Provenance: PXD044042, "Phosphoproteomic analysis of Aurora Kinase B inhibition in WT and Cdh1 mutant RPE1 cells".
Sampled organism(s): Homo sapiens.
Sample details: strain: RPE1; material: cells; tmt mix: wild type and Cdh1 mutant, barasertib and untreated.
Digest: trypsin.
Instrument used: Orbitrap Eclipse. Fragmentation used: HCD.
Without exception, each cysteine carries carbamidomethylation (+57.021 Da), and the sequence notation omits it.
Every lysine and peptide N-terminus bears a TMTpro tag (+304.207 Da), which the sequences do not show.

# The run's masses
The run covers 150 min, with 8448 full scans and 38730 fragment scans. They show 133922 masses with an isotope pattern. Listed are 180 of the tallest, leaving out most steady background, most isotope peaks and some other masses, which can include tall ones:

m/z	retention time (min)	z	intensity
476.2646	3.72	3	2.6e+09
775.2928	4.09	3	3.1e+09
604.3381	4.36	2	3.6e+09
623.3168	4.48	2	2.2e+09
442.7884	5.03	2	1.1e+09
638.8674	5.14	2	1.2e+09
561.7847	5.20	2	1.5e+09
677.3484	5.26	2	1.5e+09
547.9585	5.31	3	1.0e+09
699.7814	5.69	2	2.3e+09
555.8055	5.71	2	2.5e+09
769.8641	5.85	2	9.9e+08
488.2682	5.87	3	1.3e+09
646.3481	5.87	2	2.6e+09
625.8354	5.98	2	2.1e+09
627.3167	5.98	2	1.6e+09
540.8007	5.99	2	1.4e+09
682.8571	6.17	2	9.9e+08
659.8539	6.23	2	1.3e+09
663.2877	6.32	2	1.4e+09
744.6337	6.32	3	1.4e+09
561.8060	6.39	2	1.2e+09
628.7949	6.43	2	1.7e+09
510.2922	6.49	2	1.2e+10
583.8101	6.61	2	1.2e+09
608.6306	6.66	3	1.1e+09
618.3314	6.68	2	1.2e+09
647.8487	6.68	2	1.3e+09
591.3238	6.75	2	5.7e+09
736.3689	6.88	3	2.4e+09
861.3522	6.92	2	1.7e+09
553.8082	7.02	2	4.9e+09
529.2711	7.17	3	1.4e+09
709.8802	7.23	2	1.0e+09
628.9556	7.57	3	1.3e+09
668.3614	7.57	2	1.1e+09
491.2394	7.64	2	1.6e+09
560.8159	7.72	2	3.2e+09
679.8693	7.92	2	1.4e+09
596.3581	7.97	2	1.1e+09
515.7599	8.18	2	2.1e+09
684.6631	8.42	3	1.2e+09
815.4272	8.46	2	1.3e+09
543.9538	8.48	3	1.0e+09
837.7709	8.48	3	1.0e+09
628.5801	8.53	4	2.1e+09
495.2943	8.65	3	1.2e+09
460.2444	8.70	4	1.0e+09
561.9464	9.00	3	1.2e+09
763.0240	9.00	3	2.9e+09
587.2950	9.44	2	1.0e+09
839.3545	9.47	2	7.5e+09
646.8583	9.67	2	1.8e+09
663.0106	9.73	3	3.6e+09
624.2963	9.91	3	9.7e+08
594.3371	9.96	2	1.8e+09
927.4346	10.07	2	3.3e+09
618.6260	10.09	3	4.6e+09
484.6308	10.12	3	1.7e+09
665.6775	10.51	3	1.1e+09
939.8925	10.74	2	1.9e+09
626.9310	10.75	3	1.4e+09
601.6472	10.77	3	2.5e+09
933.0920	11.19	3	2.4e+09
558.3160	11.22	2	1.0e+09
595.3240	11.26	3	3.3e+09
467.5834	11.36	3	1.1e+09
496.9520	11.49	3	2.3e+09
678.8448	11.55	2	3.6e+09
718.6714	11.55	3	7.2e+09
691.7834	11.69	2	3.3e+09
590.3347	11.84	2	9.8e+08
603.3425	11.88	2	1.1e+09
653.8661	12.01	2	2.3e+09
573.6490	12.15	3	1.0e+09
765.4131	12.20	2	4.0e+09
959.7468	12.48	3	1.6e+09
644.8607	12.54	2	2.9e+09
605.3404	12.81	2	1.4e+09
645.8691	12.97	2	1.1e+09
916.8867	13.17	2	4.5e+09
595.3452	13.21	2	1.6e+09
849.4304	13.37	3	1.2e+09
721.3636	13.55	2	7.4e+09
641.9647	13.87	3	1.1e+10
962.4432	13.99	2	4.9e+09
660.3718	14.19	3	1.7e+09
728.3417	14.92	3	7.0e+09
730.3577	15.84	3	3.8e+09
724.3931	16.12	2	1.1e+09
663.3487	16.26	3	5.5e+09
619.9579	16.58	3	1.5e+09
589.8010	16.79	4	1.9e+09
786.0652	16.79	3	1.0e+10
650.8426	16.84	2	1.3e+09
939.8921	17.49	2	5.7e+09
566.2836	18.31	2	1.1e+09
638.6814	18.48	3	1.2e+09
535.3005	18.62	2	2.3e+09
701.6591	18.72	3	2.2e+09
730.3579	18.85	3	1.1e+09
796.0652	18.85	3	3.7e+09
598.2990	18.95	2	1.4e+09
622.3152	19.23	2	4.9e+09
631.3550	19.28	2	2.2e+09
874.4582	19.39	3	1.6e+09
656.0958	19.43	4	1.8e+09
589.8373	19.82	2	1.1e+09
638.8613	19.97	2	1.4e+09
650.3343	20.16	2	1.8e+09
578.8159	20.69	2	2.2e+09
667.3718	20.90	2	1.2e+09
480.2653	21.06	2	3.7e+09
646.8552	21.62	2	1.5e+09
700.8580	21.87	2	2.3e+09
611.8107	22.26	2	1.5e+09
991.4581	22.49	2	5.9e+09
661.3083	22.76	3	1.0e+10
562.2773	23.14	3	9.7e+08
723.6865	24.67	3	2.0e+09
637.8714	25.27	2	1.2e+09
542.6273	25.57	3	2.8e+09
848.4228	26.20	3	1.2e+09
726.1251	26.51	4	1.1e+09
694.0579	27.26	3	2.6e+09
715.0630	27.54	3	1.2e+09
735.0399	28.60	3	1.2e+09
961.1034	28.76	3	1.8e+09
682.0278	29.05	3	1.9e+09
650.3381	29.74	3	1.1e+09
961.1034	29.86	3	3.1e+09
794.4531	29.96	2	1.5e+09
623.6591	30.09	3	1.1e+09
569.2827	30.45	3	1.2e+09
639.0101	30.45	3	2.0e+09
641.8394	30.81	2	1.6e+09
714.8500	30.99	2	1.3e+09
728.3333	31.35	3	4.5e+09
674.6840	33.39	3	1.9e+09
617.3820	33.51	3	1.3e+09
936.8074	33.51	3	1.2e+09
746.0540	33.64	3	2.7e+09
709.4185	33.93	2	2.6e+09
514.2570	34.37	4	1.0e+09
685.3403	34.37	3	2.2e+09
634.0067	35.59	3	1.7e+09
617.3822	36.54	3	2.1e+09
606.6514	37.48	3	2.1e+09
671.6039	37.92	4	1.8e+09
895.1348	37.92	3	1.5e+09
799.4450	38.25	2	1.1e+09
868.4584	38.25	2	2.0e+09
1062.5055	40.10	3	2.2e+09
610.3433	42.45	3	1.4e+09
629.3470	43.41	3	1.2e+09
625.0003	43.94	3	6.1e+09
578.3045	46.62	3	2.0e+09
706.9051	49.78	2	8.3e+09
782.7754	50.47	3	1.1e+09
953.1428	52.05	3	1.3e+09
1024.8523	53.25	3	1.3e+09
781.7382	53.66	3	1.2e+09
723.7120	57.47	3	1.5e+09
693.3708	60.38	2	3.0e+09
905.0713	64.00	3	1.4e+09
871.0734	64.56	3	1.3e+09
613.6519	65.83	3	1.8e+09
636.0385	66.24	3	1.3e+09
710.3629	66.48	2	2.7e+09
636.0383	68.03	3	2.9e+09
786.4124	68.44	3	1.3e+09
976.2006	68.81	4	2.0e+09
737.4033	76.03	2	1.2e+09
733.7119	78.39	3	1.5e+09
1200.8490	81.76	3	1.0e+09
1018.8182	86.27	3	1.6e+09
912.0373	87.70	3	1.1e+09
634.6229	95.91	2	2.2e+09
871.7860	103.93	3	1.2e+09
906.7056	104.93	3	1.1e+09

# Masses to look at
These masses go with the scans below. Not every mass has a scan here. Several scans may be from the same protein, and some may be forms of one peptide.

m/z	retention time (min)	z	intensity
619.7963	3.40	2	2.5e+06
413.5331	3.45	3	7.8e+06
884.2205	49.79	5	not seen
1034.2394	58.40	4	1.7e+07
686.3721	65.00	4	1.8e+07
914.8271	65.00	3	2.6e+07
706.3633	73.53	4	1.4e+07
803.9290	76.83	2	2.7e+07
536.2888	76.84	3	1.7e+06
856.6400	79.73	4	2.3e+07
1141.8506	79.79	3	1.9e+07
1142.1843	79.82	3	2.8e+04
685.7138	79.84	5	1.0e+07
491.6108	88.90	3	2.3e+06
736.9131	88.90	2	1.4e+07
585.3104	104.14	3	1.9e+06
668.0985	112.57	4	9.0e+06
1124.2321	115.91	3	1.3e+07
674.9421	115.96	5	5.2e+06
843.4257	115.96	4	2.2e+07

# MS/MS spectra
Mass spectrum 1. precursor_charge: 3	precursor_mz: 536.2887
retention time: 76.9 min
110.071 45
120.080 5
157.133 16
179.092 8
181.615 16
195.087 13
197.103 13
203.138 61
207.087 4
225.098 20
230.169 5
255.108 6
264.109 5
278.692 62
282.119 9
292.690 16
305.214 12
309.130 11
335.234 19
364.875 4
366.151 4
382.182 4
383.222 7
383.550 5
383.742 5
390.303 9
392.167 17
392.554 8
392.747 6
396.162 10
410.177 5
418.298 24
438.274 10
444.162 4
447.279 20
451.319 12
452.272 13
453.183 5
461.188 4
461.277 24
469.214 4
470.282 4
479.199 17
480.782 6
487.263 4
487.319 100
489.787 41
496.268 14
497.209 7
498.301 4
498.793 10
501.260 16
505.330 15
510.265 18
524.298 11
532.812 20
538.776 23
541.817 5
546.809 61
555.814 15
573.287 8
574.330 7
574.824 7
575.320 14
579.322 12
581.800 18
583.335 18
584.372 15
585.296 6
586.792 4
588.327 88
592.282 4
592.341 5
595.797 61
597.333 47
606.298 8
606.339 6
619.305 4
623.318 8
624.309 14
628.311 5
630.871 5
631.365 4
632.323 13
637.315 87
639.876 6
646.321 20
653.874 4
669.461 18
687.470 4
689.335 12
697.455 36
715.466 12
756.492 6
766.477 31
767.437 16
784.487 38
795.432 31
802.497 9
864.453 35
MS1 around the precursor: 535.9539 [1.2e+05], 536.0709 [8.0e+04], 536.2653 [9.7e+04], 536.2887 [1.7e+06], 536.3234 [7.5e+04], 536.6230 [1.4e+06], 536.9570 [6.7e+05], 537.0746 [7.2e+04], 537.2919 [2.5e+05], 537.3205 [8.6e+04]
What each peak is: 203.138 -> y(2); 418.298 -> b(1); 585.296 -> b(2); 795.432 -> b(4); 510.265 -> b(6)^2; 538.776 -> b(7)^2; 595.797 -> b(8)^2; 646.321 -> b(9)^2; 487.319 -> b(2)-98; 584.372 -> b(3)-98; 697.455 -> b(4)-98; 784.487 -> b(5)-98; 864.453 -> b(5)-18; 461.277 -> b(6)-98^2; 501.260 -> b(6)-18^2; 489.787 -> b(7)-98^2; 546.809 -> b(8)-98^2; 586.792 -> b(8)-18^2; 597.333 -> b(9)-98^2; 637.315 -> b(9)-18^2; 653.874 -> b(10)-98^2; 390.303 -> a(1); 767.437 -> a(4); 195.087 -> int HG; 197.103 -> int SH-28; 207.087 -> int SH-18; 225.098 -> int SH; 264.109 -> int SHG-18; 282.119 -> int SHG; 309.130 -> int HGN; 396.162 -> int SHGN; 410.177 -> int HGNT; 606.298 -> int PISHGN; 110.071 -> H immonium; 305.214 -> cleaved tag
Call: LS[Phospho]PISHGNTIAL
Estimated probability: 0.99

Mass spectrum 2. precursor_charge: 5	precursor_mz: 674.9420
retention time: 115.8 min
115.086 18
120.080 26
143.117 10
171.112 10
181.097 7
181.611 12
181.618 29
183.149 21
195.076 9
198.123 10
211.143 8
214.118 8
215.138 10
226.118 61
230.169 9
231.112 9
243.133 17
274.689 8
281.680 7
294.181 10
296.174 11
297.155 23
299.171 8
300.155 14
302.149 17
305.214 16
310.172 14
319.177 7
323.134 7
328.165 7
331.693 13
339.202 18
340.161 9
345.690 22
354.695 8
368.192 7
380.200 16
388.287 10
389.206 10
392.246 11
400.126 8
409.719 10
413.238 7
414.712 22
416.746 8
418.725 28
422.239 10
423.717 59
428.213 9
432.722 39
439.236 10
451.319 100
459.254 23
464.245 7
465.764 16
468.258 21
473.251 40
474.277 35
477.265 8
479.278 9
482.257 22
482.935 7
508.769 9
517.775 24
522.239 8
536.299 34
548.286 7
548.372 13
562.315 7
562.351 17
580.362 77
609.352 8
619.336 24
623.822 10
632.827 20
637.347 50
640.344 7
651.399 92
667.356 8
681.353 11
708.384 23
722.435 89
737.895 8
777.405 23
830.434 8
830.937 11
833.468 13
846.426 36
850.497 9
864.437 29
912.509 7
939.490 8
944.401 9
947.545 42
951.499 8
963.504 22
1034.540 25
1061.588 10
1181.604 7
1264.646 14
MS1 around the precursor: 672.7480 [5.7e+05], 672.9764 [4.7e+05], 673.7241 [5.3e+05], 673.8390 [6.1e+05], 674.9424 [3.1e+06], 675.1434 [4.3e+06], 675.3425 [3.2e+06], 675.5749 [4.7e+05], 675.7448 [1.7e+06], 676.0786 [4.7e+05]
What each peak is: 451.319 -> y(1); 580.362 -> y(2); 651.399 -> y(3); 722.435 -> y(4); 850.497 -> y(5); 947.545 -> y(6); 474.277 -> y(6)^2; 1061.588 -> y(7); 392.246 -> b(1); 479.278 -> b(2); 536.299 -> b(3); 637.347 -> b(4); 708.384 -> b(5); 562.351 -> y(2)-18; 281.680 -> y(2)-18^2; 833.468 -> y(5)-17; 416.746 -> y(5)-18^2; 465.764 -> y(6)-17^2; 619.336 -> b(4)-18; 777.405 -> b(6)-98; 864.437 -> b(7)-98; 944.401 -> b(7)-18; 963.504 -> b(8)-98; 1034.540 -> b(9)-98; 1181.604 -> b(10)-98; 609.352 -> a(4); 143.117 -> int VA-28; 171.112 -> int VA; 183.149 -> int PL-28; 198.123 -> int PQ-28; 211.143 -> int PL; 214.118 -> int VN; 215.138 -> int LE-28; 226.118 -> int PQ; 243.133 -> int LE; 297.155 -> int PQA; 299.171 -> int LQG; 300.155 -> int GLE; 339.202 -> int PLQ; 340.161 -> int NPQ; 368.192 -> int PQAA; 400.126 -> int AFT[Phospho]; 413.238 -> int GLEI; 428.213 -> int QGLE; 120.080 -> F immonium; 305.214 -> cleaved tag
Call: SSGTAS[Phospho]SVAFT[Phospho]PLQGLEIVNPQAAEK
Estimated probability: 0.95

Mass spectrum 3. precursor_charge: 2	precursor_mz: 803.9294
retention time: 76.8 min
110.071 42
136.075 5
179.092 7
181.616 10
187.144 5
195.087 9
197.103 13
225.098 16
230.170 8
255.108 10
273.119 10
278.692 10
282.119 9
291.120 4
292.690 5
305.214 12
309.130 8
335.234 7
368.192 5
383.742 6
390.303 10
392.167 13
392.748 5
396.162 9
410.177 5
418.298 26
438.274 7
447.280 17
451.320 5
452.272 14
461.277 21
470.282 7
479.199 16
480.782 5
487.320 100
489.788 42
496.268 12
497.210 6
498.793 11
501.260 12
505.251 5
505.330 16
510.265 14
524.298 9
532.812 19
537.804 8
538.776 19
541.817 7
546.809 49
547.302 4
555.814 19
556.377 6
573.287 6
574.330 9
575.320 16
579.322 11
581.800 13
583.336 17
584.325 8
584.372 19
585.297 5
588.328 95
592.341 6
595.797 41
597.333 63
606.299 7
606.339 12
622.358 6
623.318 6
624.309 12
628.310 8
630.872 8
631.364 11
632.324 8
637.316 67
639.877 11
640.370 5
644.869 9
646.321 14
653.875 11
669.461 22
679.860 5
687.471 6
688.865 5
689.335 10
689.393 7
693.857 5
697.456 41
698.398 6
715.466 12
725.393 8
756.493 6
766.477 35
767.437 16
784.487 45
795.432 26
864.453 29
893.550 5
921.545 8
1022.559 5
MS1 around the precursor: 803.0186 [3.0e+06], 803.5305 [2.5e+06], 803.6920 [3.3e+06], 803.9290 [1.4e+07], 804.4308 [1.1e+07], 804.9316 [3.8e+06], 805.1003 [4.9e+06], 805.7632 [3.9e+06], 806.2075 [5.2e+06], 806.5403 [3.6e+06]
Same neutral mass as scan 1, at another charge and at about the same time. Shared peaks include scan 1's b(1), b(2), b(4), b(6)^2, b(7)^2, b(8)^2 and b(9)^2.
What each peak is: 725.393 -> y(7); 1022.559 -> y(10); 418.298 -> b(1); 585.297 -> b(2); 795.432 -> b(4); 510.265 -> b(6)^2; 538.776 -> b(7)^2; 595.797 -> b(8)^2; 646.321 -> b(9)^2; 487.320 -> b(2)-98; 584.372 -> b(3)-98; 697.456 -> b(4)-98; 784.487 -> b(5)-98; 864.453 -> b(5)-18; 921.545 -> b(6)-98; 461.277 -> b(6)-98^2; 501.260 -> b(6)-18^2; 489.788 -> b(7)-98^2; 546.809 -> b(8)-98^2; 597.333 -> b(9)-98^2; 637.316 -> b(9)-18^2; 653.875 -> b(10)-98^2; 693.857 -> b(10)-18^2; 689.393 -> b(11)-98^2; 390.303 -> a(1); 767.437 -> a(4); 195.087 -> int HG; 197.103 -> int SH-28; 225.098 -> int SH; 255.108 -> int GNT-18; 273.119 -> int GNT; 282.119 -> int SHG; 309.130 -> int HGN; 396.162 -> int SHGN; 410.177 -> int HGNT; 606.299 -> int PISHGN; 110.071 -> H immonium; 305.214 -> cleaved tag
Call: LS[Phospho]PISHGNTIAL
Estimated probability: 0.99

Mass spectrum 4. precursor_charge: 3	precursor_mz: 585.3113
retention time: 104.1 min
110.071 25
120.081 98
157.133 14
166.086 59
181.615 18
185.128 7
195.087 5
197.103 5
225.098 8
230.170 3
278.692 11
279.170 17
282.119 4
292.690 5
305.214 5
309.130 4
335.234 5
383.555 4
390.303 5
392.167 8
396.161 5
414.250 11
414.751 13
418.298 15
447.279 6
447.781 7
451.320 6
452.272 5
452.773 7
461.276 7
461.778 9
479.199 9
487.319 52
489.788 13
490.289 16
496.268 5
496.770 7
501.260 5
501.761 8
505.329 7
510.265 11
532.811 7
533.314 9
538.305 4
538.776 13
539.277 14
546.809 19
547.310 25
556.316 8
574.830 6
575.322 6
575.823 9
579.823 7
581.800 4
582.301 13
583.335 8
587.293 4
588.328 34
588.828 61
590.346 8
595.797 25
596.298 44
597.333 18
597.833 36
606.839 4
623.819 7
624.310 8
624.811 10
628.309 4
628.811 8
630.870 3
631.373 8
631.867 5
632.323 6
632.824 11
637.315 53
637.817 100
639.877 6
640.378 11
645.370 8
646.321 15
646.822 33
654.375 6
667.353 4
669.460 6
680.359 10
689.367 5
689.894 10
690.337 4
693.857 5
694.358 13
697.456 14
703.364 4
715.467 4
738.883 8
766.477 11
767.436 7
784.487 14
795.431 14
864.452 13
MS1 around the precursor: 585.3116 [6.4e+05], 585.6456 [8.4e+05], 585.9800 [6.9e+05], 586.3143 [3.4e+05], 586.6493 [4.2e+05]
Relative to scan 1, this peptide measures about 147.07 Da heavier. The peaks in common include scan 1's b(1), b(4), b(6)^2, b(7)^2, b(8)^2 and b(9)^2.
What each peak is: 166.086 -> y(1); 279.170 -> y(2); 418.298 -> b(1); 795.431 -> b(4); 510.265 -> b(6)^2; 538.776 -> b(7)^2; 595.797 -> b(8)^2; 646.321 -> b(9)^2; 487.319 -> b(2)-98; 697.456 -> b(4)-98; 784.487 -> b(5)-98; 864.452 -> b(5)-18; 461.276 -> b(6)-98^2; 501.260 -> b(6)-18^2; 489.788 -> b(7)-98^2; 546.809 -> b(8)-98^2; 597.333 -> b(9)-98^2; 637.315 -> b(9)-18^2; 693.857 -> b(10)-18^2; 390.303 -> a(1); 767.436 -> a(4); 157.133 -> int IA-28; 185.128 -> int IA; 195.087 -> int HG; 197.103 -> int SH-28; 225.098 -> int SH; 282.119 -> int SHG; 309.130 -> int HGN; 396.161 -> int SHGN; 110.071 -> H immonium; 120.081 -> F immonium; 305.214 -> cleaved tag; 490.289 -> b(7)-98^2 M+1; 539.277 -> b(7)^2 M+1; 547.310 -> b(8)-98^2 M+1
Call: LS[Phospho]PISHGNTIALF
Estimated probability: 0.99

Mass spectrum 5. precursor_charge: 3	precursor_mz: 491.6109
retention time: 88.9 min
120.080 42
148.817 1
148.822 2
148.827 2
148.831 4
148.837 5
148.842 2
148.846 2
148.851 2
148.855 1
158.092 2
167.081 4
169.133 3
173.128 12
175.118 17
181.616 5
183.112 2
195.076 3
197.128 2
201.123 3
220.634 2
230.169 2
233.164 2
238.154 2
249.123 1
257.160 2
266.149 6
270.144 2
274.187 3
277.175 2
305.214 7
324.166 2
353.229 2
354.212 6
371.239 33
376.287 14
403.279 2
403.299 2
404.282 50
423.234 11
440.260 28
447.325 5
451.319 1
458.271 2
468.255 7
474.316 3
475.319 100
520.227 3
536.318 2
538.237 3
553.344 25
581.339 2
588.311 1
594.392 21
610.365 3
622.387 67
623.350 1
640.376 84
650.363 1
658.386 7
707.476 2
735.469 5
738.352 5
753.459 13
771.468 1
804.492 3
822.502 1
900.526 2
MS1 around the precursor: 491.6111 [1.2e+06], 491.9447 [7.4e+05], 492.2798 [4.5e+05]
What each peak is: 175.118 -> y(1); 274.187 -> y(2); 371.239 -> y(3); 538.237 -> y(4); 738.352 -> y(6); 404.282 -> b(1); 475.319 -> b(2); 622.387 -> b(3); 735.469 -> b(4); 822.502 -> b(5); 158.092 -> y(1)-17; 257.160 -> y(2)-17; 353.229 -> y(3)-18; 354.212 -> y(3)-17; 440.260 -> y(4)-98; 520.227 -> y(4)-18; 220.634 -> y(4)-98^2; 553.344 -> y(5)-98; 277.175 -> y(5)-98^2; 640.376 -> y(6)-98; 753.459 -> y(7)-98; 900.526 -> y(8)-98; 804.492 -> b(5)-18; 376.287 -> a(1); 447.325 -> a(2); 594.392 -> a(3); 707.476 -> a(4); 169.133 -> int PV-28; 173.128 -> int IS-28; 183.112 -> int IS-18; 197.128 -> int PV; 201.123 -> int IS; 120.080 -> F immonium; 305.214 -> cleaved tag
Call: VAFISLS[Phospho]PVR
Estimated probability: 0.99

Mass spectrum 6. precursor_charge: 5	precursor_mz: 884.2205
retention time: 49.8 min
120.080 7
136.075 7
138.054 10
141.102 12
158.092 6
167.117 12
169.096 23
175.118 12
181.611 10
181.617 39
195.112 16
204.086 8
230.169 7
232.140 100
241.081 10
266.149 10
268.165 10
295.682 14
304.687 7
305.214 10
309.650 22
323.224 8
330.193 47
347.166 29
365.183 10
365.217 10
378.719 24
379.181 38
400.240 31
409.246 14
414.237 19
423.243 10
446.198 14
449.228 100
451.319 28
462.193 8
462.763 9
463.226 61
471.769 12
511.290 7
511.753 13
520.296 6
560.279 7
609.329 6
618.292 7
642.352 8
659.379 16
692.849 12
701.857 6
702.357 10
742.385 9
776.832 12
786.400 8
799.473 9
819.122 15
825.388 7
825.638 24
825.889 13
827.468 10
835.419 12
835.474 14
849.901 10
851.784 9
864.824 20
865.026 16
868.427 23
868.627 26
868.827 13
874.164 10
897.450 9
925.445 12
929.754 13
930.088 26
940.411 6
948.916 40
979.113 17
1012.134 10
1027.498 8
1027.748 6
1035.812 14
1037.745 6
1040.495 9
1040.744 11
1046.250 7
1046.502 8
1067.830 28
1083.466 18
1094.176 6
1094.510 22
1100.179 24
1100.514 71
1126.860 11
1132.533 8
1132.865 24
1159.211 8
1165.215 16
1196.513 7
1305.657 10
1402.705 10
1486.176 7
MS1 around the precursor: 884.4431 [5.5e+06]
What each peak is: 175.118 -> y(1); 232.140 -> y(2); 347.166 -> y(3); 462.193 -> y(4); 618.292 -> y(5); 309.650 -> y(5)^2; 446.198 -> y(8)^2; 776.832 -> y(15)^2; 948.916 -> y(19)^2; 1083.466 -> y(22)^2; 1196.513 -> y(24)^2; 929.754 -> y(28)^3; 1067.830 -> y(32)^3; 1100.179 -> y(33)^3; 1132.533 -> y(34)^3; 295.682 -> b(2)^2; 379.181 -> b(3)^2; 925.445 -> b(5); 463.226 -> b(5)^2; 511.753 -> b(6)^2; 560.279 -> b(7)^2; 692.849 -> b(10)^2; 742.385 -> b(11)^2; 158.092 -> y(1)-17; 940.411 -> y(19)-17^2; 659.379 -> b(3)-98; 330.193 -> b(3)-98^2; 378.719 -> b(4)-98^2; 827.468 -> b(5)-98; 414.237 -> b(5)-98^2; 462.763 -> b(6)-98^2; 511.290 -> b(7)-98^2; 897.450 -> a(5); 141.102 -> int PA-28; 167.117 -> int PP-28; 169.096 -> int PA; 195.112 -> int PP; 266.149 -> int PAP; 268.165 -> int PAV; 365.217 -> int PPAV; 120.080 -> F immonium; 136.075 -> Y immonium; 305.214 -> cleaved tag; 930.088 -> y(28)^3 M+1; 1100.514 -> y(33)^3 M+1; 1132.865 -> y(34)^3 M+1
Call: ERS[Phospho]PAPPPPAVFPAARPEPGDGLSSPAGGSYETGDRDDGR
Estimated probability: 0.99

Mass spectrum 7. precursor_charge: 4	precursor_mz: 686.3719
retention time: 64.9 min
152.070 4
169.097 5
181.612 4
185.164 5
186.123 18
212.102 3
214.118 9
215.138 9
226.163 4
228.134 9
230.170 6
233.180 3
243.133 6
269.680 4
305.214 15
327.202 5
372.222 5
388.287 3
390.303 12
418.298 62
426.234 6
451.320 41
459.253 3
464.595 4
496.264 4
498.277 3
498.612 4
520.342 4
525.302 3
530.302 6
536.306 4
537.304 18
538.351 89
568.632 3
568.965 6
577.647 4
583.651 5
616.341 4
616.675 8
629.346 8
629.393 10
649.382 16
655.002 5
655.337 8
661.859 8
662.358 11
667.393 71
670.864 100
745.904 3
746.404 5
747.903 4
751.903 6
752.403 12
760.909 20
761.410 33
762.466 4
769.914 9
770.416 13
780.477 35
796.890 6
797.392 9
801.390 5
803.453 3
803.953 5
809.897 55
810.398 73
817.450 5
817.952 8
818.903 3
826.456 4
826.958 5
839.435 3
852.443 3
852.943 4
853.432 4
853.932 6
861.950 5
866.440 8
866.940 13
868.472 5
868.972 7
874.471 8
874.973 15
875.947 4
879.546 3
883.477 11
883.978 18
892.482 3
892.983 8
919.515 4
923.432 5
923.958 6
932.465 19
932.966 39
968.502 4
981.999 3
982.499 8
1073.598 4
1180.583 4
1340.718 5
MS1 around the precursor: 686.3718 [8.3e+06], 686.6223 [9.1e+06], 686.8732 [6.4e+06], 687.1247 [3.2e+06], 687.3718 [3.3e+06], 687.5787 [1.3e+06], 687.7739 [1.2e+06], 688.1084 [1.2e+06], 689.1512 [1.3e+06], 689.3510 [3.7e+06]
What each peak is: 451.320 -> y(1); 226.163 -> y(1)^2; 538.351 -> y(2); 269.680 -> y(2)^2; 667.393 -> y(3); 780.477 -> y(4); 879.546 -> y(5); 418.298 -> b(1); 629.393 -> b(3); 1073.598 -> b(7); 537.304 -> b(7)^2; 629.346 -> b(9)^2; 818.903 -> b(12)^2; 932.465 -> b(14)^2; 981.999 -> b(15)^2; 520.342 -> y(2)-18; 649.382 -> y(3)-18; 762.466 -> y(4)-18; 1340.718 -> b(10)-98; 670.864 -> b(10)-98^2; 769.914 -> b(12)-98^2; 809.897 -> b(12)-18^2; 826.456 -> b(13)-98^2; 866.440 -> b(13)-18^2; 866.940 -> b(13)-17^2; 883.477 -> b(14)-98^2; 923.958 -> b(14)-17^2; 390.303 -> a(1); 186.123 -> int NV-28; 212.102 -> int PN; 214.118 -> int NV; 215.138 -> int TI; 228.134 -> int IN; 243.133 -> int LE; 327.202 -> int INV; 426.234 -> int PTIN; 525.302 -> int PTINV; 305.214 -> cleaved tag; 770.416 -> b(12)-98^2 M+1; 810.398 -> b(12)-18^2 M+1; 826.958 -> b(13)-98^2 M+1; 883.978 -> b(14)-98^2 M+1; 932.966 -> b(14)^2 M+1
Call: LPNNSSRPST[Phospho]PTINVLESK
Estimated probability: 0.95

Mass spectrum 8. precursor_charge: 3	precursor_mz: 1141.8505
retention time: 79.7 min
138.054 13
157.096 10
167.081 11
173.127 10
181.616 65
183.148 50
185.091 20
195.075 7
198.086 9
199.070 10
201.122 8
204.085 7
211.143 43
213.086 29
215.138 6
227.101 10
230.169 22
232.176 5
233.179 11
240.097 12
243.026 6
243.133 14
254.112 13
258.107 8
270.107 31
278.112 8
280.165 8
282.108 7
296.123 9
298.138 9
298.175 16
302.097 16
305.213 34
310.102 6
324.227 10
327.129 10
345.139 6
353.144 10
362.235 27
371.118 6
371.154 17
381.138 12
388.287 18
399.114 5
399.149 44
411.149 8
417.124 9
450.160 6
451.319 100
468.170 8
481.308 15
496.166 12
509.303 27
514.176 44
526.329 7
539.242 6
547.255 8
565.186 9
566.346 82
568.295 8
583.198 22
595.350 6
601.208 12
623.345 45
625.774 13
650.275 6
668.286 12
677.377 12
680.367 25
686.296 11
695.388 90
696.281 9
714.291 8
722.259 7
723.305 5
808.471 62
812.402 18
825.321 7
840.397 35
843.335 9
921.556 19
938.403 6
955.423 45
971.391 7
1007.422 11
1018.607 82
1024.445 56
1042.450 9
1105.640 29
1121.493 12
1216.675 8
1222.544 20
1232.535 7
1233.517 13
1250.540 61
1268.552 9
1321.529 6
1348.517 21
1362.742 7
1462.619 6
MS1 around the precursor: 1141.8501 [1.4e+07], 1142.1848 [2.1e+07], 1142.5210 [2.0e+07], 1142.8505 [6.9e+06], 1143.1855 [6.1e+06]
What each peak is: 451.319 -> y(1); 566.346 -> y(2); 695.388 -> y(3); 808.471 -> y(4); 921.556 -> y(5); 1018.607 -> y(6); 1105.640 -> y(7); 1362.742 -> y(9); 362.235 -> b(1); 509.303 -> b(2); 623.345 -> b(3); 680.367 -> b(4); 840.397 -> b(5); 955.423 -> b(6); 1348.517 -> b(9); 677.377 -> y(3)-18; 1216.675 -> y(8)-17; 938.403 -> b(6)-17; 1024.445 -> b(7)-98; 1121.493 -> b(8)-98; 1250.540 -> b(9)-98; 1462.619 -> b(11)-98; 481.308 -> a(2); 595.350 -> a(3); 812.402 -> a(5); 157.096 -> int SP-28; 167.081 -> int SP-18; 173.127 -> int SL-28; 183.148 -> int PL-28; 185.091 -> int SP; 201.122 -> int SL; 211.143 -> int PL; 213.086 -> int PD; 215.138 -> int LE-28; 227.101 -> int PE; 240.097 -> int EQ-18; 243.133 -> int LE; 258.107 -> int EQ; 270.107 -> int PDG; 280.165 -> int SPL-18; 298.175 -> int SPL; 302.097 -> int DGE; 324.227 -> int PLL; 327.129 -> int EQS-18; 345.139 -> int EQS; 399.149 -> int EPDG; 417.124 -> int DGED; 514.176 -> int PDGED; 568.295 -> int PLLED; 601.208 -> int PDGEDS; 305.213 -> cleaved tag
Call: GFNGCDS[Phospho]PEPDGEDSLEQSPLLEDK
Estimated probability: 0.99

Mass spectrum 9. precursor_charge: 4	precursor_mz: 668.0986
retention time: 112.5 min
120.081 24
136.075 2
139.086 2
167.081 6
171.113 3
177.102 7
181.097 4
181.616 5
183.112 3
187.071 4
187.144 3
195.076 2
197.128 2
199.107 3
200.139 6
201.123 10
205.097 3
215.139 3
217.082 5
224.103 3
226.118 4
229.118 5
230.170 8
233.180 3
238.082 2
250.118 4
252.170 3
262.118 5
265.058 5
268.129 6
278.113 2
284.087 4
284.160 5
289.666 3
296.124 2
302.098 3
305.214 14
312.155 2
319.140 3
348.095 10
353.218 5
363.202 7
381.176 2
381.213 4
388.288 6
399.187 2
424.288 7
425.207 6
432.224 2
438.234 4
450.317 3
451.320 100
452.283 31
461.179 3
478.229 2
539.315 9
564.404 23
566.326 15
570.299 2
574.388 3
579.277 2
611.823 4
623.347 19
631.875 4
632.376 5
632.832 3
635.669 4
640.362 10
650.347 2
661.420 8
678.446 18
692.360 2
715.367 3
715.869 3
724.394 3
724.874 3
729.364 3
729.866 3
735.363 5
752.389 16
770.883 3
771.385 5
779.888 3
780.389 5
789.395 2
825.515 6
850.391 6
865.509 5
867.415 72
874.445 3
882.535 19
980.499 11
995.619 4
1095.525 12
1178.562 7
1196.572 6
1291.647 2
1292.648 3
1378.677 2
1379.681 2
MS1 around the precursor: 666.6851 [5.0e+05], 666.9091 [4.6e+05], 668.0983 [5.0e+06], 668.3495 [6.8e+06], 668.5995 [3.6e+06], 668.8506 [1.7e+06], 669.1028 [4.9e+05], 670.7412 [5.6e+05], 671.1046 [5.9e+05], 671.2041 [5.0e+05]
What each peak is: 451.320 -> y(1); 564.404 -> y(2); 678.446 -> y(3); 825.515 -> y(4); 882.535 -> y(5); 995.619 -> y(6); 452.283 -> b(1); 566.326 -> b(2); 623.347 -> b(3); 752.389 -> b(4); 867.415 -> b(5); 980.499 -> b(6); 1095.525 -> b(7); 1196.572 -> b(8); 661.420 -> y(3)-17; 865.509 -> y(5)-17; 631.875 -> y(9)-98^2; 735.363 -> b(4)-17; 850.391 -> b(5)-17; 1178.562 -> b(8)-18; 1291.647 -> b(9)-18; 1378.677 -> b(10)-98; 424.288 -> a(1); 724.394 -> a(4); 171.113 -> int LG; 177.102 -> int GF-28; 181.097 -> int PT-18; 187.071 -> int GE; 187.144 -> int TI-28; 197.128 -> int TI-18; 199.107 -> int PT; 201.123 -> int DI-28; 205.097 -> int GF; 215.139 -> int TI; 217.082 -> int DT; 229.118 -> int DI; 262.118 -> int FN; 265.058 -> int S[Phospho]P; 284.087 -> int GED-18; 302.098 -> int GED; 319.140 -> int GFN; 432.224 -> int LGFN; 120.081 -> F immonium; 305.214 -> cleaved tag; 632.376 -> y(9)-98^2 M+1; 1292.648 -> b(9)-18 M+1; 1379.681 -> b(10)-98 M+1
Call: FNGEDIDTIS[Phospho]PTLGFNIK
Estimated probability: 0.95

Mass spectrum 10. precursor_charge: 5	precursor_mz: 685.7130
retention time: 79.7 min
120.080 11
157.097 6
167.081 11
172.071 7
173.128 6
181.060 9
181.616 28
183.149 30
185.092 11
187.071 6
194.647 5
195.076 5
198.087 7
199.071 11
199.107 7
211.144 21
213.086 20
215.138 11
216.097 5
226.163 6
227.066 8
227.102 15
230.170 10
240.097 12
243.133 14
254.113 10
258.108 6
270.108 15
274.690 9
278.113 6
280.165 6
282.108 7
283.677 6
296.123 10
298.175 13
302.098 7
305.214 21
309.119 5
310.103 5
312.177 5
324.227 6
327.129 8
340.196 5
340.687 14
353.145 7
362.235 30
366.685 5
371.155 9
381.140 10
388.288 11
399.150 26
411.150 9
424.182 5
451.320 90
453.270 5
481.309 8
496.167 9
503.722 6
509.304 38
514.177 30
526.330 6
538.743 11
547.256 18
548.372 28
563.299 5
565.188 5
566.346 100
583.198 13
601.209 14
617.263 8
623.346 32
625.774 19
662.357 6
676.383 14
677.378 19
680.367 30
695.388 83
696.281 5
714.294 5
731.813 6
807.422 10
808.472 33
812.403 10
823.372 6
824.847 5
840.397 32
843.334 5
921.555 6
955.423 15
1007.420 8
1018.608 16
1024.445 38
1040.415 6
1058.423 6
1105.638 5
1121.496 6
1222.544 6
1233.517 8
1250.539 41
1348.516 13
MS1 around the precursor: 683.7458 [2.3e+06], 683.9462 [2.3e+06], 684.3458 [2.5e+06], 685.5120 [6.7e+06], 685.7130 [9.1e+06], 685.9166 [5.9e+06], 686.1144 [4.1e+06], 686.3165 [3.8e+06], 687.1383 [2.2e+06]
What each peak is: 451.320 -> y(1); 226.163 -> y(1)^2; 566.346 -> y(2); 283.677 -> y(2)^2; 695.388 -> y(3); 808.472 -> y(4); 921.555 -> y(5); 1018.608 -> y(6); 1105.638 -> y(7); 362.235 -> b(1); 509.304 -> b(2); 623.346 -> b(3); 680.367 -> b(4); 840.397 -> b(5); 955.423 -> b(6); 1348.516 -> b(9); 677.378 -> y(3)-18; 662.357 -> b(4)-18; 823.372 -> b(5)-17; 1024.445 -> b(7)-98; 1121.496 -> b(8)-98; 1250.539 -> b(9)-98; 481.309 -> a(2); 812.403 -> a(5); 157.097 -> int SP-28; 167.081 -> int SP-18; 172.071 -> int NG; 183.149 -> int PL-28; 185.092 -> int SP; 187.071 -> int GE; 198.087 -> int QS-18; 199.107 -> int PE-28; 211.144 -> int PL; 213.086 -> int PD; 215.138 -> int LE-28; 216.097 -> int QS; 227.102 -> int PE; 240.097 -> int EQ-18; 243.133 -> int LE; 258.108 -> int EQ; 270.108 -> int PDG; 280.165 -> int SPL-18; 298.175 -> int SPL; 302.098 -> int DGE; 324.227 -> int PLL; 399.150 -> int EPDG; 453.270 -> int PLLE; 514.177 -> int PDGED; 601.209 -> int PDGEDS; 120.080 -> F immonium; 305.214 -> cleaved tag
Call: GFNGCDS[Phospho]PEPDGEDSLEQSPLLEDK at M+1
Estimated probability: 0.99

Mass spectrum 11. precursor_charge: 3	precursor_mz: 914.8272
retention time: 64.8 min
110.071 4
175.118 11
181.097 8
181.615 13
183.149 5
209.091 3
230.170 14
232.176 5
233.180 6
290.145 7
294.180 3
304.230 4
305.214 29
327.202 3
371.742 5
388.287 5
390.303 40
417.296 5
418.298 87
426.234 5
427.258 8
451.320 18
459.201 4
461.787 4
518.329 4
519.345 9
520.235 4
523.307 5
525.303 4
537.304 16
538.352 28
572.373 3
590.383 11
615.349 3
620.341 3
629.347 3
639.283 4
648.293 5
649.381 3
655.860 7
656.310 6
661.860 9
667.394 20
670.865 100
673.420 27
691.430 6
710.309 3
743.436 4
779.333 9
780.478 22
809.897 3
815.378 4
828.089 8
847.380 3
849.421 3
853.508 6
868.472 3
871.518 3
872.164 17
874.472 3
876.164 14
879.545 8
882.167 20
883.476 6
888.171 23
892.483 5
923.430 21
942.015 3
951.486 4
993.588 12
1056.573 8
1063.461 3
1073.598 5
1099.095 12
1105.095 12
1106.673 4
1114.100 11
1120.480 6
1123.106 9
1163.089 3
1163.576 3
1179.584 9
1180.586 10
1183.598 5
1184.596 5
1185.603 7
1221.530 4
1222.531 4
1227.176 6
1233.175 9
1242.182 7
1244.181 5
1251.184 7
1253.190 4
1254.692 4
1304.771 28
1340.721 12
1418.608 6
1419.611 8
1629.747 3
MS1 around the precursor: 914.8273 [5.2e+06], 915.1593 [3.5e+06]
Same neutral mass as scan 7, at another charge and at about the same time. Recurring here: that scan's b(7), b(7)^2, b(9)^2, y(1), y(2), y(3), y(4) and y(5).
What each peak is: 451.320 -> y(1); 538.352 -> y(2); 667.394 -> y(3); 780.478 -> y(4); 879.545 -> y(5); 993.588 -> y(6); 1106.673 -> y(7); 1304.771 -> y(9); 1163.089 -> y(18)^2; 418.298 -> b(1); 743.436 -> b(4); 1073.598 -> b(7); 537.304 -> b(7)^2; 629.347 -> b(9)^2; 649.381 -> y(3)-18; 1114.100 -> y(18)-98^2; 1056.573 -> b(7)-17; 620.341 -> b(9)-18^2; 1340.721 -> b(10)-98; 670.865 -> b(10)-98^2; 809.897 -> b(12)-18^2; 883.476 -> b(14)-98^2; 390.303 -> a(1); 882.167 -> prec-98^3; 327.202 -> int INV; 426.234 -> int PTIN; 525.303 -> int PTINV; 656.310 -> int PNNSSR; 305.214 -> cleaved tag
Call: LPNNSSRPST[Phospho]PTINVLESK
Estimated probability: 0.85
Not ruled out: LPNNSSRPS[Phospho]TPTINVLESK (prob. 0.15)

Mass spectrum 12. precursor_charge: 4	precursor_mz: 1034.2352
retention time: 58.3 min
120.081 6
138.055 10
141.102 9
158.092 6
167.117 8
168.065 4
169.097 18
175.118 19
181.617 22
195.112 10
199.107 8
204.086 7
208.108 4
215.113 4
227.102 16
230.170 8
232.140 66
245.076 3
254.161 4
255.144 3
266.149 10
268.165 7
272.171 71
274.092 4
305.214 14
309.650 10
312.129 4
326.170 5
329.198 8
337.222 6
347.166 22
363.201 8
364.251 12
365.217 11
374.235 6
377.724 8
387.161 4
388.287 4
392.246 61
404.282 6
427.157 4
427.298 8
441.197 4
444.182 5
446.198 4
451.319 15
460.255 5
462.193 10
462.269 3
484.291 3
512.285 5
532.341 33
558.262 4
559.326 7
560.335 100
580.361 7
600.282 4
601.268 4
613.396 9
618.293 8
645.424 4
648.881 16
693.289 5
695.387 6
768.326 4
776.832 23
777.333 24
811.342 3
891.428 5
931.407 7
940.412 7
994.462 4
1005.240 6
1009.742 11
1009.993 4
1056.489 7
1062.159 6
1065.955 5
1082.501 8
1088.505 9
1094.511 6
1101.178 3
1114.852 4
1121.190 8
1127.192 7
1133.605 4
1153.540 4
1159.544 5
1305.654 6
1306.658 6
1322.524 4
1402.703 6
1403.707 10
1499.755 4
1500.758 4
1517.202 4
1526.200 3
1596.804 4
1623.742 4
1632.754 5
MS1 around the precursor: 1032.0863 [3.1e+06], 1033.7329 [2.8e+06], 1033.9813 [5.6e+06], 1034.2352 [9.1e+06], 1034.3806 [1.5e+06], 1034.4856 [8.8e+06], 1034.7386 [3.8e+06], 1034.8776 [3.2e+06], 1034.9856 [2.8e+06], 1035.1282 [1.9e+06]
What each peak is: 175.118 -> y(1); 232.140 -> y(2); 347.166 -> y(3); 462.193 -> y(4); 618.293 -> y(5); 309.650 -> y(5)^2; 446.198 -> y(8)^2; 776.832 -> y(15)^2; 392.246 -> b(1); 560.335 -> b(3); 158.092 -> y(1)-17; 215.113 -> y(2)-17; 444.182 -> y(4)-18; 600.282 -> y(5)-18; 601.268 -> y(5)-17; 387.161 -> y(7)-17^2; 768.326 -> y(15)-17^2; 811.342 -> y(16)-98^2; 364.251 -> a(1); 532.341 -> a(3); 266.149 -> int PAP; 268.165 -> int PAV; 363.201 -> int PAPP; 365.217 -> int PPAV; 460.255 -> int PAPPP; 462.269 -> int PPPAV; 512.285 -> int PPAVF; 559.326 -> int PPPPAV; 120.081 -> F immonium; 305.214 -> cleaved tag; 777.333 -> y(15)^2 M+1
Call: SPAPPPPAVFPAARPEPGDGLSS[Phospho]PAGGSYETGDRDDGR at M+2
Estimated probability: 0.85

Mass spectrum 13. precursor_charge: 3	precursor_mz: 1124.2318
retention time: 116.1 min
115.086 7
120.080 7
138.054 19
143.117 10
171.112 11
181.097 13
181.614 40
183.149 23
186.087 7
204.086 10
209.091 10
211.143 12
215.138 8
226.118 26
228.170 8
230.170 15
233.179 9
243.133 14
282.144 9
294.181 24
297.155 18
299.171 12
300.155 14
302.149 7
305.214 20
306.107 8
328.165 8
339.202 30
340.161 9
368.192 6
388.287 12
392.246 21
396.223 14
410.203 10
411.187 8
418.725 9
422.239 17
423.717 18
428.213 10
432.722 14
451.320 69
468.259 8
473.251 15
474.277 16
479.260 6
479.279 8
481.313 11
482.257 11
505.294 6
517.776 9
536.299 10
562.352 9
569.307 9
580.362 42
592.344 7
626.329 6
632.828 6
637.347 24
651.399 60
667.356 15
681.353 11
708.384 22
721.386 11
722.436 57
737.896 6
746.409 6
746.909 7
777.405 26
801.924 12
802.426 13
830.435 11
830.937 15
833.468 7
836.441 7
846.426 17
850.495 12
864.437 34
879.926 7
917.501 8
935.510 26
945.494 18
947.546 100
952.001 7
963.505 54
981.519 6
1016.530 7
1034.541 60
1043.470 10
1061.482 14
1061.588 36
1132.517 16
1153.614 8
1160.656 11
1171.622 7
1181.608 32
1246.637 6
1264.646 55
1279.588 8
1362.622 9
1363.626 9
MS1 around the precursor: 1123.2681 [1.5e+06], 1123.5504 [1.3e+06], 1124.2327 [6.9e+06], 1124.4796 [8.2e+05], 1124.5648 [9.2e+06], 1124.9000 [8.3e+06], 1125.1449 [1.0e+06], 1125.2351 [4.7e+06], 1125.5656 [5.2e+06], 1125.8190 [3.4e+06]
The same neutral mass as scan 2, at another charge and at about the same time. The peaks in common include scan 2's y(1), y(2), y(3), y(4), y(5), y(6), y(6)^2 and y(7).
What each peak is: 451.320 -> y(1); 580.362 -> y(2); 651.399 -> y(3); 722.436 -> y(4); 850.495 -> y(5); 947.546 -> y(6); 474.277 -> y(6)^2; 1061.588 -> y(7); 1160.656 -> y(8); 392.246 -> b(1); 479.279 -> b(2); 536.299 -> b(3); 637.347 -> b(4); 708.384 -> b(5); 1061.482 -> b(8); 1132.517 -> b(9); 1279.588 -> b(10); 562.352 -> y(2)-18; 833.468 -> y(5)-17; 777.405 -> b(6)-98; 864.437 -> b(7)-98; 963.505 -> b(8)-98; 1043.470 -> b(8)-18; 1034.541 -> b(9)-98; 1181.608 -> b(10)-98; 1362.622 -> b(11)-98; 143.117 -> int VA-28; 171.112 -> int VA; 183.149 -> int PL-28; 186.087 -> int QG; 211.143 -> int PL; 215.138 -> int LE-28; 226.118 -> int PQ; 243.133 -> int LE; 282.144 -> int GLE-18; 297.155 -> int PQA; 299.171 -> int LQG; 300.155 -> int GLE; 339.202 -> int PLQ; 340.161 -> int NPQ; 368.192 -> int PQAA; 396.223 -> int PLQG; 428.213 -> int QGLE; 120.080 -> F immonium; 305.214 -> cleaved tag; 1363.626 -> b(11)-98 M+1
Call: SSGTAS[Phospho]SVAFT[Phospho]PLQGLEIVNPQAAEK
Estimated probability: 0.90
Not ruled out: SSGTASS[Phospho]VAFT[Phospho]PLQGLEIVNPQAAEK (prob. 0.05)

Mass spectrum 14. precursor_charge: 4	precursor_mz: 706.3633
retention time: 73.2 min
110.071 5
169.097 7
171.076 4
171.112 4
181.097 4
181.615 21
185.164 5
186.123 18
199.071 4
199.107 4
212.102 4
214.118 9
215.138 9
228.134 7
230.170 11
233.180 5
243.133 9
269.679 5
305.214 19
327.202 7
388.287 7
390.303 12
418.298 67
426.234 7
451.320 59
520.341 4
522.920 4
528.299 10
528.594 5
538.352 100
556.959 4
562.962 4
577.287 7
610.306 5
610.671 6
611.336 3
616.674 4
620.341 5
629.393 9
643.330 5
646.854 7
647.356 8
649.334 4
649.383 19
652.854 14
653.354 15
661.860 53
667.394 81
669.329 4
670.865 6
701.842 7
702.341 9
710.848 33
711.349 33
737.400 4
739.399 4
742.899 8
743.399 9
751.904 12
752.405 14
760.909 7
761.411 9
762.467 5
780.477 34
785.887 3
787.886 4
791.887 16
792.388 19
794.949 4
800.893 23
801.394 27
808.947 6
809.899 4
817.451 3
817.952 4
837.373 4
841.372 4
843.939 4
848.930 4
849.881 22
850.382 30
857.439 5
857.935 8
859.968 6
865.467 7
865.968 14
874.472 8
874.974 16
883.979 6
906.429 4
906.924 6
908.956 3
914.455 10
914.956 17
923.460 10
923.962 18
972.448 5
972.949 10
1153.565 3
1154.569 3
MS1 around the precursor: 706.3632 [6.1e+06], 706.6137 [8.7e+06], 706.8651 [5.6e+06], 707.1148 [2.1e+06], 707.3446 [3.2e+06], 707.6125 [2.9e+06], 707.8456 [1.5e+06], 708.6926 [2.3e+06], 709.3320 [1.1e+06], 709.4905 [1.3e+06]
Relative to scan 11, this peptide measures about 79.96 Da heavier. The peaks in common include that scan's b(1), y(1), y(2), y(3) and y(4). Moved by the same mass, divided by the ion's charge: scan 11's b(7) to 1153.565, b(7)^2 to 577.287, b(9)^2 to 669.329.
What each peak is: 451.320 -> y(1); 538.352 -> y(2); 269.679 -> y(2)^2; 667.394 -> y(3); 780.477 -> y(4); 743.399 -> y(10)^2; 418.298 -> b(1); 629.393 -> b(3); 1153.565 -> b(7); 577.287 -> b(7)^2; 669.329 -> b(9)^2; 972.448 -> b(14)^2; 520.341 -> y(2)-18; 649.383 -> y(3)-18; 762.467 -> y(4)-18; 528.299 -> b(7)-98^2; 620.341 -> b(9)-98^2; 710.848 -> b(10)-98^2; 809.899 -> b(12)-98^2; 849.881 -> b(12)-18^2; 906.429 -> b(13)-18^2; 923.460 -> b(14)-98^2; 390.303 -> a(1); 171.112 -> int PT-28; 181.097 -> int PT-18; 186.123 -> int NV-28; 199.107 -> int PT; 212.102 -> int PN; 214.118 -> int NV; 215.138 -> int TI; 228.134 -> int IN; 243.133 -> int LE; 327.202 -> int INV; 426.234 -> int PTIN; 305.214 -> cleaved tag; 711.349 -> b(10)-98^2 M+1; 850.382 -> b(12)-18^2 M+1; 906.924 -> b(13)-18^2 M+1; 923.962 -> b(14)-98^2 M+1; 972.949 -> b(14)^2 M+1; 1154.569 -> b(7) M+1
Call: LPNNS[Phospho]SRPST[Phospho]PTINVLESK
Estimated probability: 0.60
Not ruled out: LPNNSS[Phospho]RPST[Phospho]PTINVLESK (prob. 0.20); LPNNS[Phospho]SRPSTPT[Phospho]INVLESK (prob. 0.10)

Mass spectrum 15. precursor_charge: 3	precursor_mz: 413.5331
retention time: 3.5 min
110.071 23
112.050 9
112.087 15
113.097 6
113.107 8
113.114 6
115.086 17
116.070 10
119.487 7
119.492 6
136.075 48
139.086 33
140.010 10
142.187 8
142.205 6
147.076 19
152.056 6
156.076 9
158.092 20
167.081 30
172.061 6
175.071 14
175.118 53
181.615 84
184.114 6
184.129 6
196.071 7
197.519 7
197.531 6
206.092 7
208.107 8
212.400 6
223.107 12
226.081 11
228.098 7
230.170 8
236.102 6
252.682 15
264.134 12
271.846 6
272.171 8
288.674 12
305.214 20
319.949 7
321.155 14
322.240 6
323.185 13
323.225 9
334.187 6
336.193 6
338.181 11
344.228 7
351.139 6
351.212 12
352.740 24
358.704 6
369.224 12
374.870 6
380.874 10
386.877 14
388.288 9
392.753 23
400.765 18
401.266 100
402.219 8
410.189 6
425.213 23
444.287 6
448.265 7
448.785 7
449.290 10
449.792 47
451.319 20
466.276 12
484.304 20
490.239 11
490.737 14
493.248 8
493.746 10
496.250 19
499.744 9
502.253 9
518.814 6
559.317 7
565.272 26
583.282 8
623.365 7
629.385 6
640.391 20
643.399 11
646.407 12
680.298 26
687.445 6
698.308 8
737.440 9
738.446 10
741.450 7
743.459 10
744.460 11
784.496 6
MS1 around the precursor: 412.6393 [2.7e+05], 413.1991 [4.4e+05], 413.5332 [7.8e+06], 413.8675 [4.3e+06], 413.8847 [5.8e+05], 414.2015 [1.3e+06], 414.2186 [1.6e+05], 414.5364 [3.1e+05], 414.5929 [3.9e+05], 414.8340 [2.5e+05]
What each peak is: 175.118 -> y(1); 338.181 -> y(2); 425.213 -> y(3); 496.250 -> y(4); 288.674 -> b(2)^2; 158.092 -> y(1)-17; 321.155 -> y(2)-17; 565.272 -> y(5)-98; 680.298 -> y(6)-98; 559.317 -> b(2)-17; 323.185 -> b(3)-98^2; 358.704 -> b(4)-98^2; 402.219 -> b(5)-98^2; 380.874 -> prec-98^3; 112.087 -> R-17 immonium; 136.075 -> Y immonium; 305.214 -> cleaved tag
Call: RDS[Phospho]ASYR
Estimated probability: 0.99

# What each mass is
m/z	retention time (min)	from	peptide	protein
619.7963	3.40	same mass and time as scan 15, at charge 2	RDS[Phospho]ASYR	DDX17
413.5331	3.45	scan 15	RDS[Phospho]ASYR	DDX17
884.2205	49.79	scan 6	ERS[Phospho]PAPPPPAVFPAARPEPGDGLSSPAGGSYETGDRDDGR	MEF2D
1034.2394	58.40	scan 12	SPAPPPPAVFPAARPEPGDGLSS[Phospho]PAGGSYETGDRDDGR at M+2	MEF2D
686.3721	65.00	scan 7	LPNNSSRPST[Phospho]PTINVLESK	EZH2
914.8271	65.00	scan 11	LPNNSSRPST[Phospho]PTINVLESK (site uncertain)	EZH2
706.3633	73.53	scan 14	LPNNS[Phospho]SRPST[Phospho]PTINVLESK (site uncertain)	EZH2
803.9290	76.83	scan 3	LS[Phospho]PISHGNTIAL	TCF25
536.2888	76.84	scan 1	LS[Phospho]PISHGNTIAL	TCF25
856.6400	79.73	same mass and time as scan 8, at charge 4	GFNGCDS[Phospho]PEPDGEDSLEQSPLLEDK	MEF2D
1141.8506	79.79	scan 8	GFNGCDS[Phospho]PEPDGEDSLEQSPLLEDK	MEF2D
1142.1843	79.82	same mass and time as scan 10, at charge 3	GFNGCDS[Phospho]PEPDGEDSLEQSPLLEDK at M+1	MEF2D
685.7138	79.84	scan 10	GFNGCDS[Phospho]PEPDGEDSLEQSPLLEDK at M+1	MEF2D
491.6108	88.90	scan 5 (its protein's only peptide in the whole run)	VAFISLS[Phospho]PVR	UBN2 (rests on one peptide)
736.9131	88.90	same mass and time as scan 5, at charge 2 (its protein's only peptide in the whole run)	VAFISLS[Phospho]PVR	UBN2 (rests on one peptide)
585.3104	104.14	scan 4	LS[Phospho]PISHGNTIALF	TCF25
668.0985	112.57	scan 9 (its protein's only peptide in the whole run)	FNGEDIDTIS[Phospho]PTLGFNIK	ARL2 (rests on one peptide)
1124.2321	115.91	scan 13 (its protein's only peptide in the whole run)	SSGTAS[Phospho]SVAFT[Phospho]PLQGLEIVNPQAAEK (site uncertain)	PRPF31 (rests on one peptide)
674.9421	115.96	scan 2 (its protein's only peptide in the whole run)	SSGTAS[Phospho]SVAFT[Phospho]PLQGLEIVNPQAAEK	PRPF31 (rests on one peptide)
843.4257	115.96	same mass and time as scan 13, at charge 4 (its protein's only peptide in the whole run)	SSGTAS[Phospho]SVAFT[Phospho]PLQGLEIVNPQAAEK (site uncertain)	PRPF31 (rests on one peptide)

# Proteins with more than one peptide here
- Scans 1, 3 and 4: 2 peptides of Ribosome quality control complex subunit TCF25 (TCF25, Q9BQ70). These scans cover residues 601-613 of its 676 residues.
- Scans 6, 8, 10 and 12: 3 peptides of Myocyte-specific enhancer factor 2D (MEF2D, Q14814). These scans cover residues 92-116 and 448-487 of its 521 residues.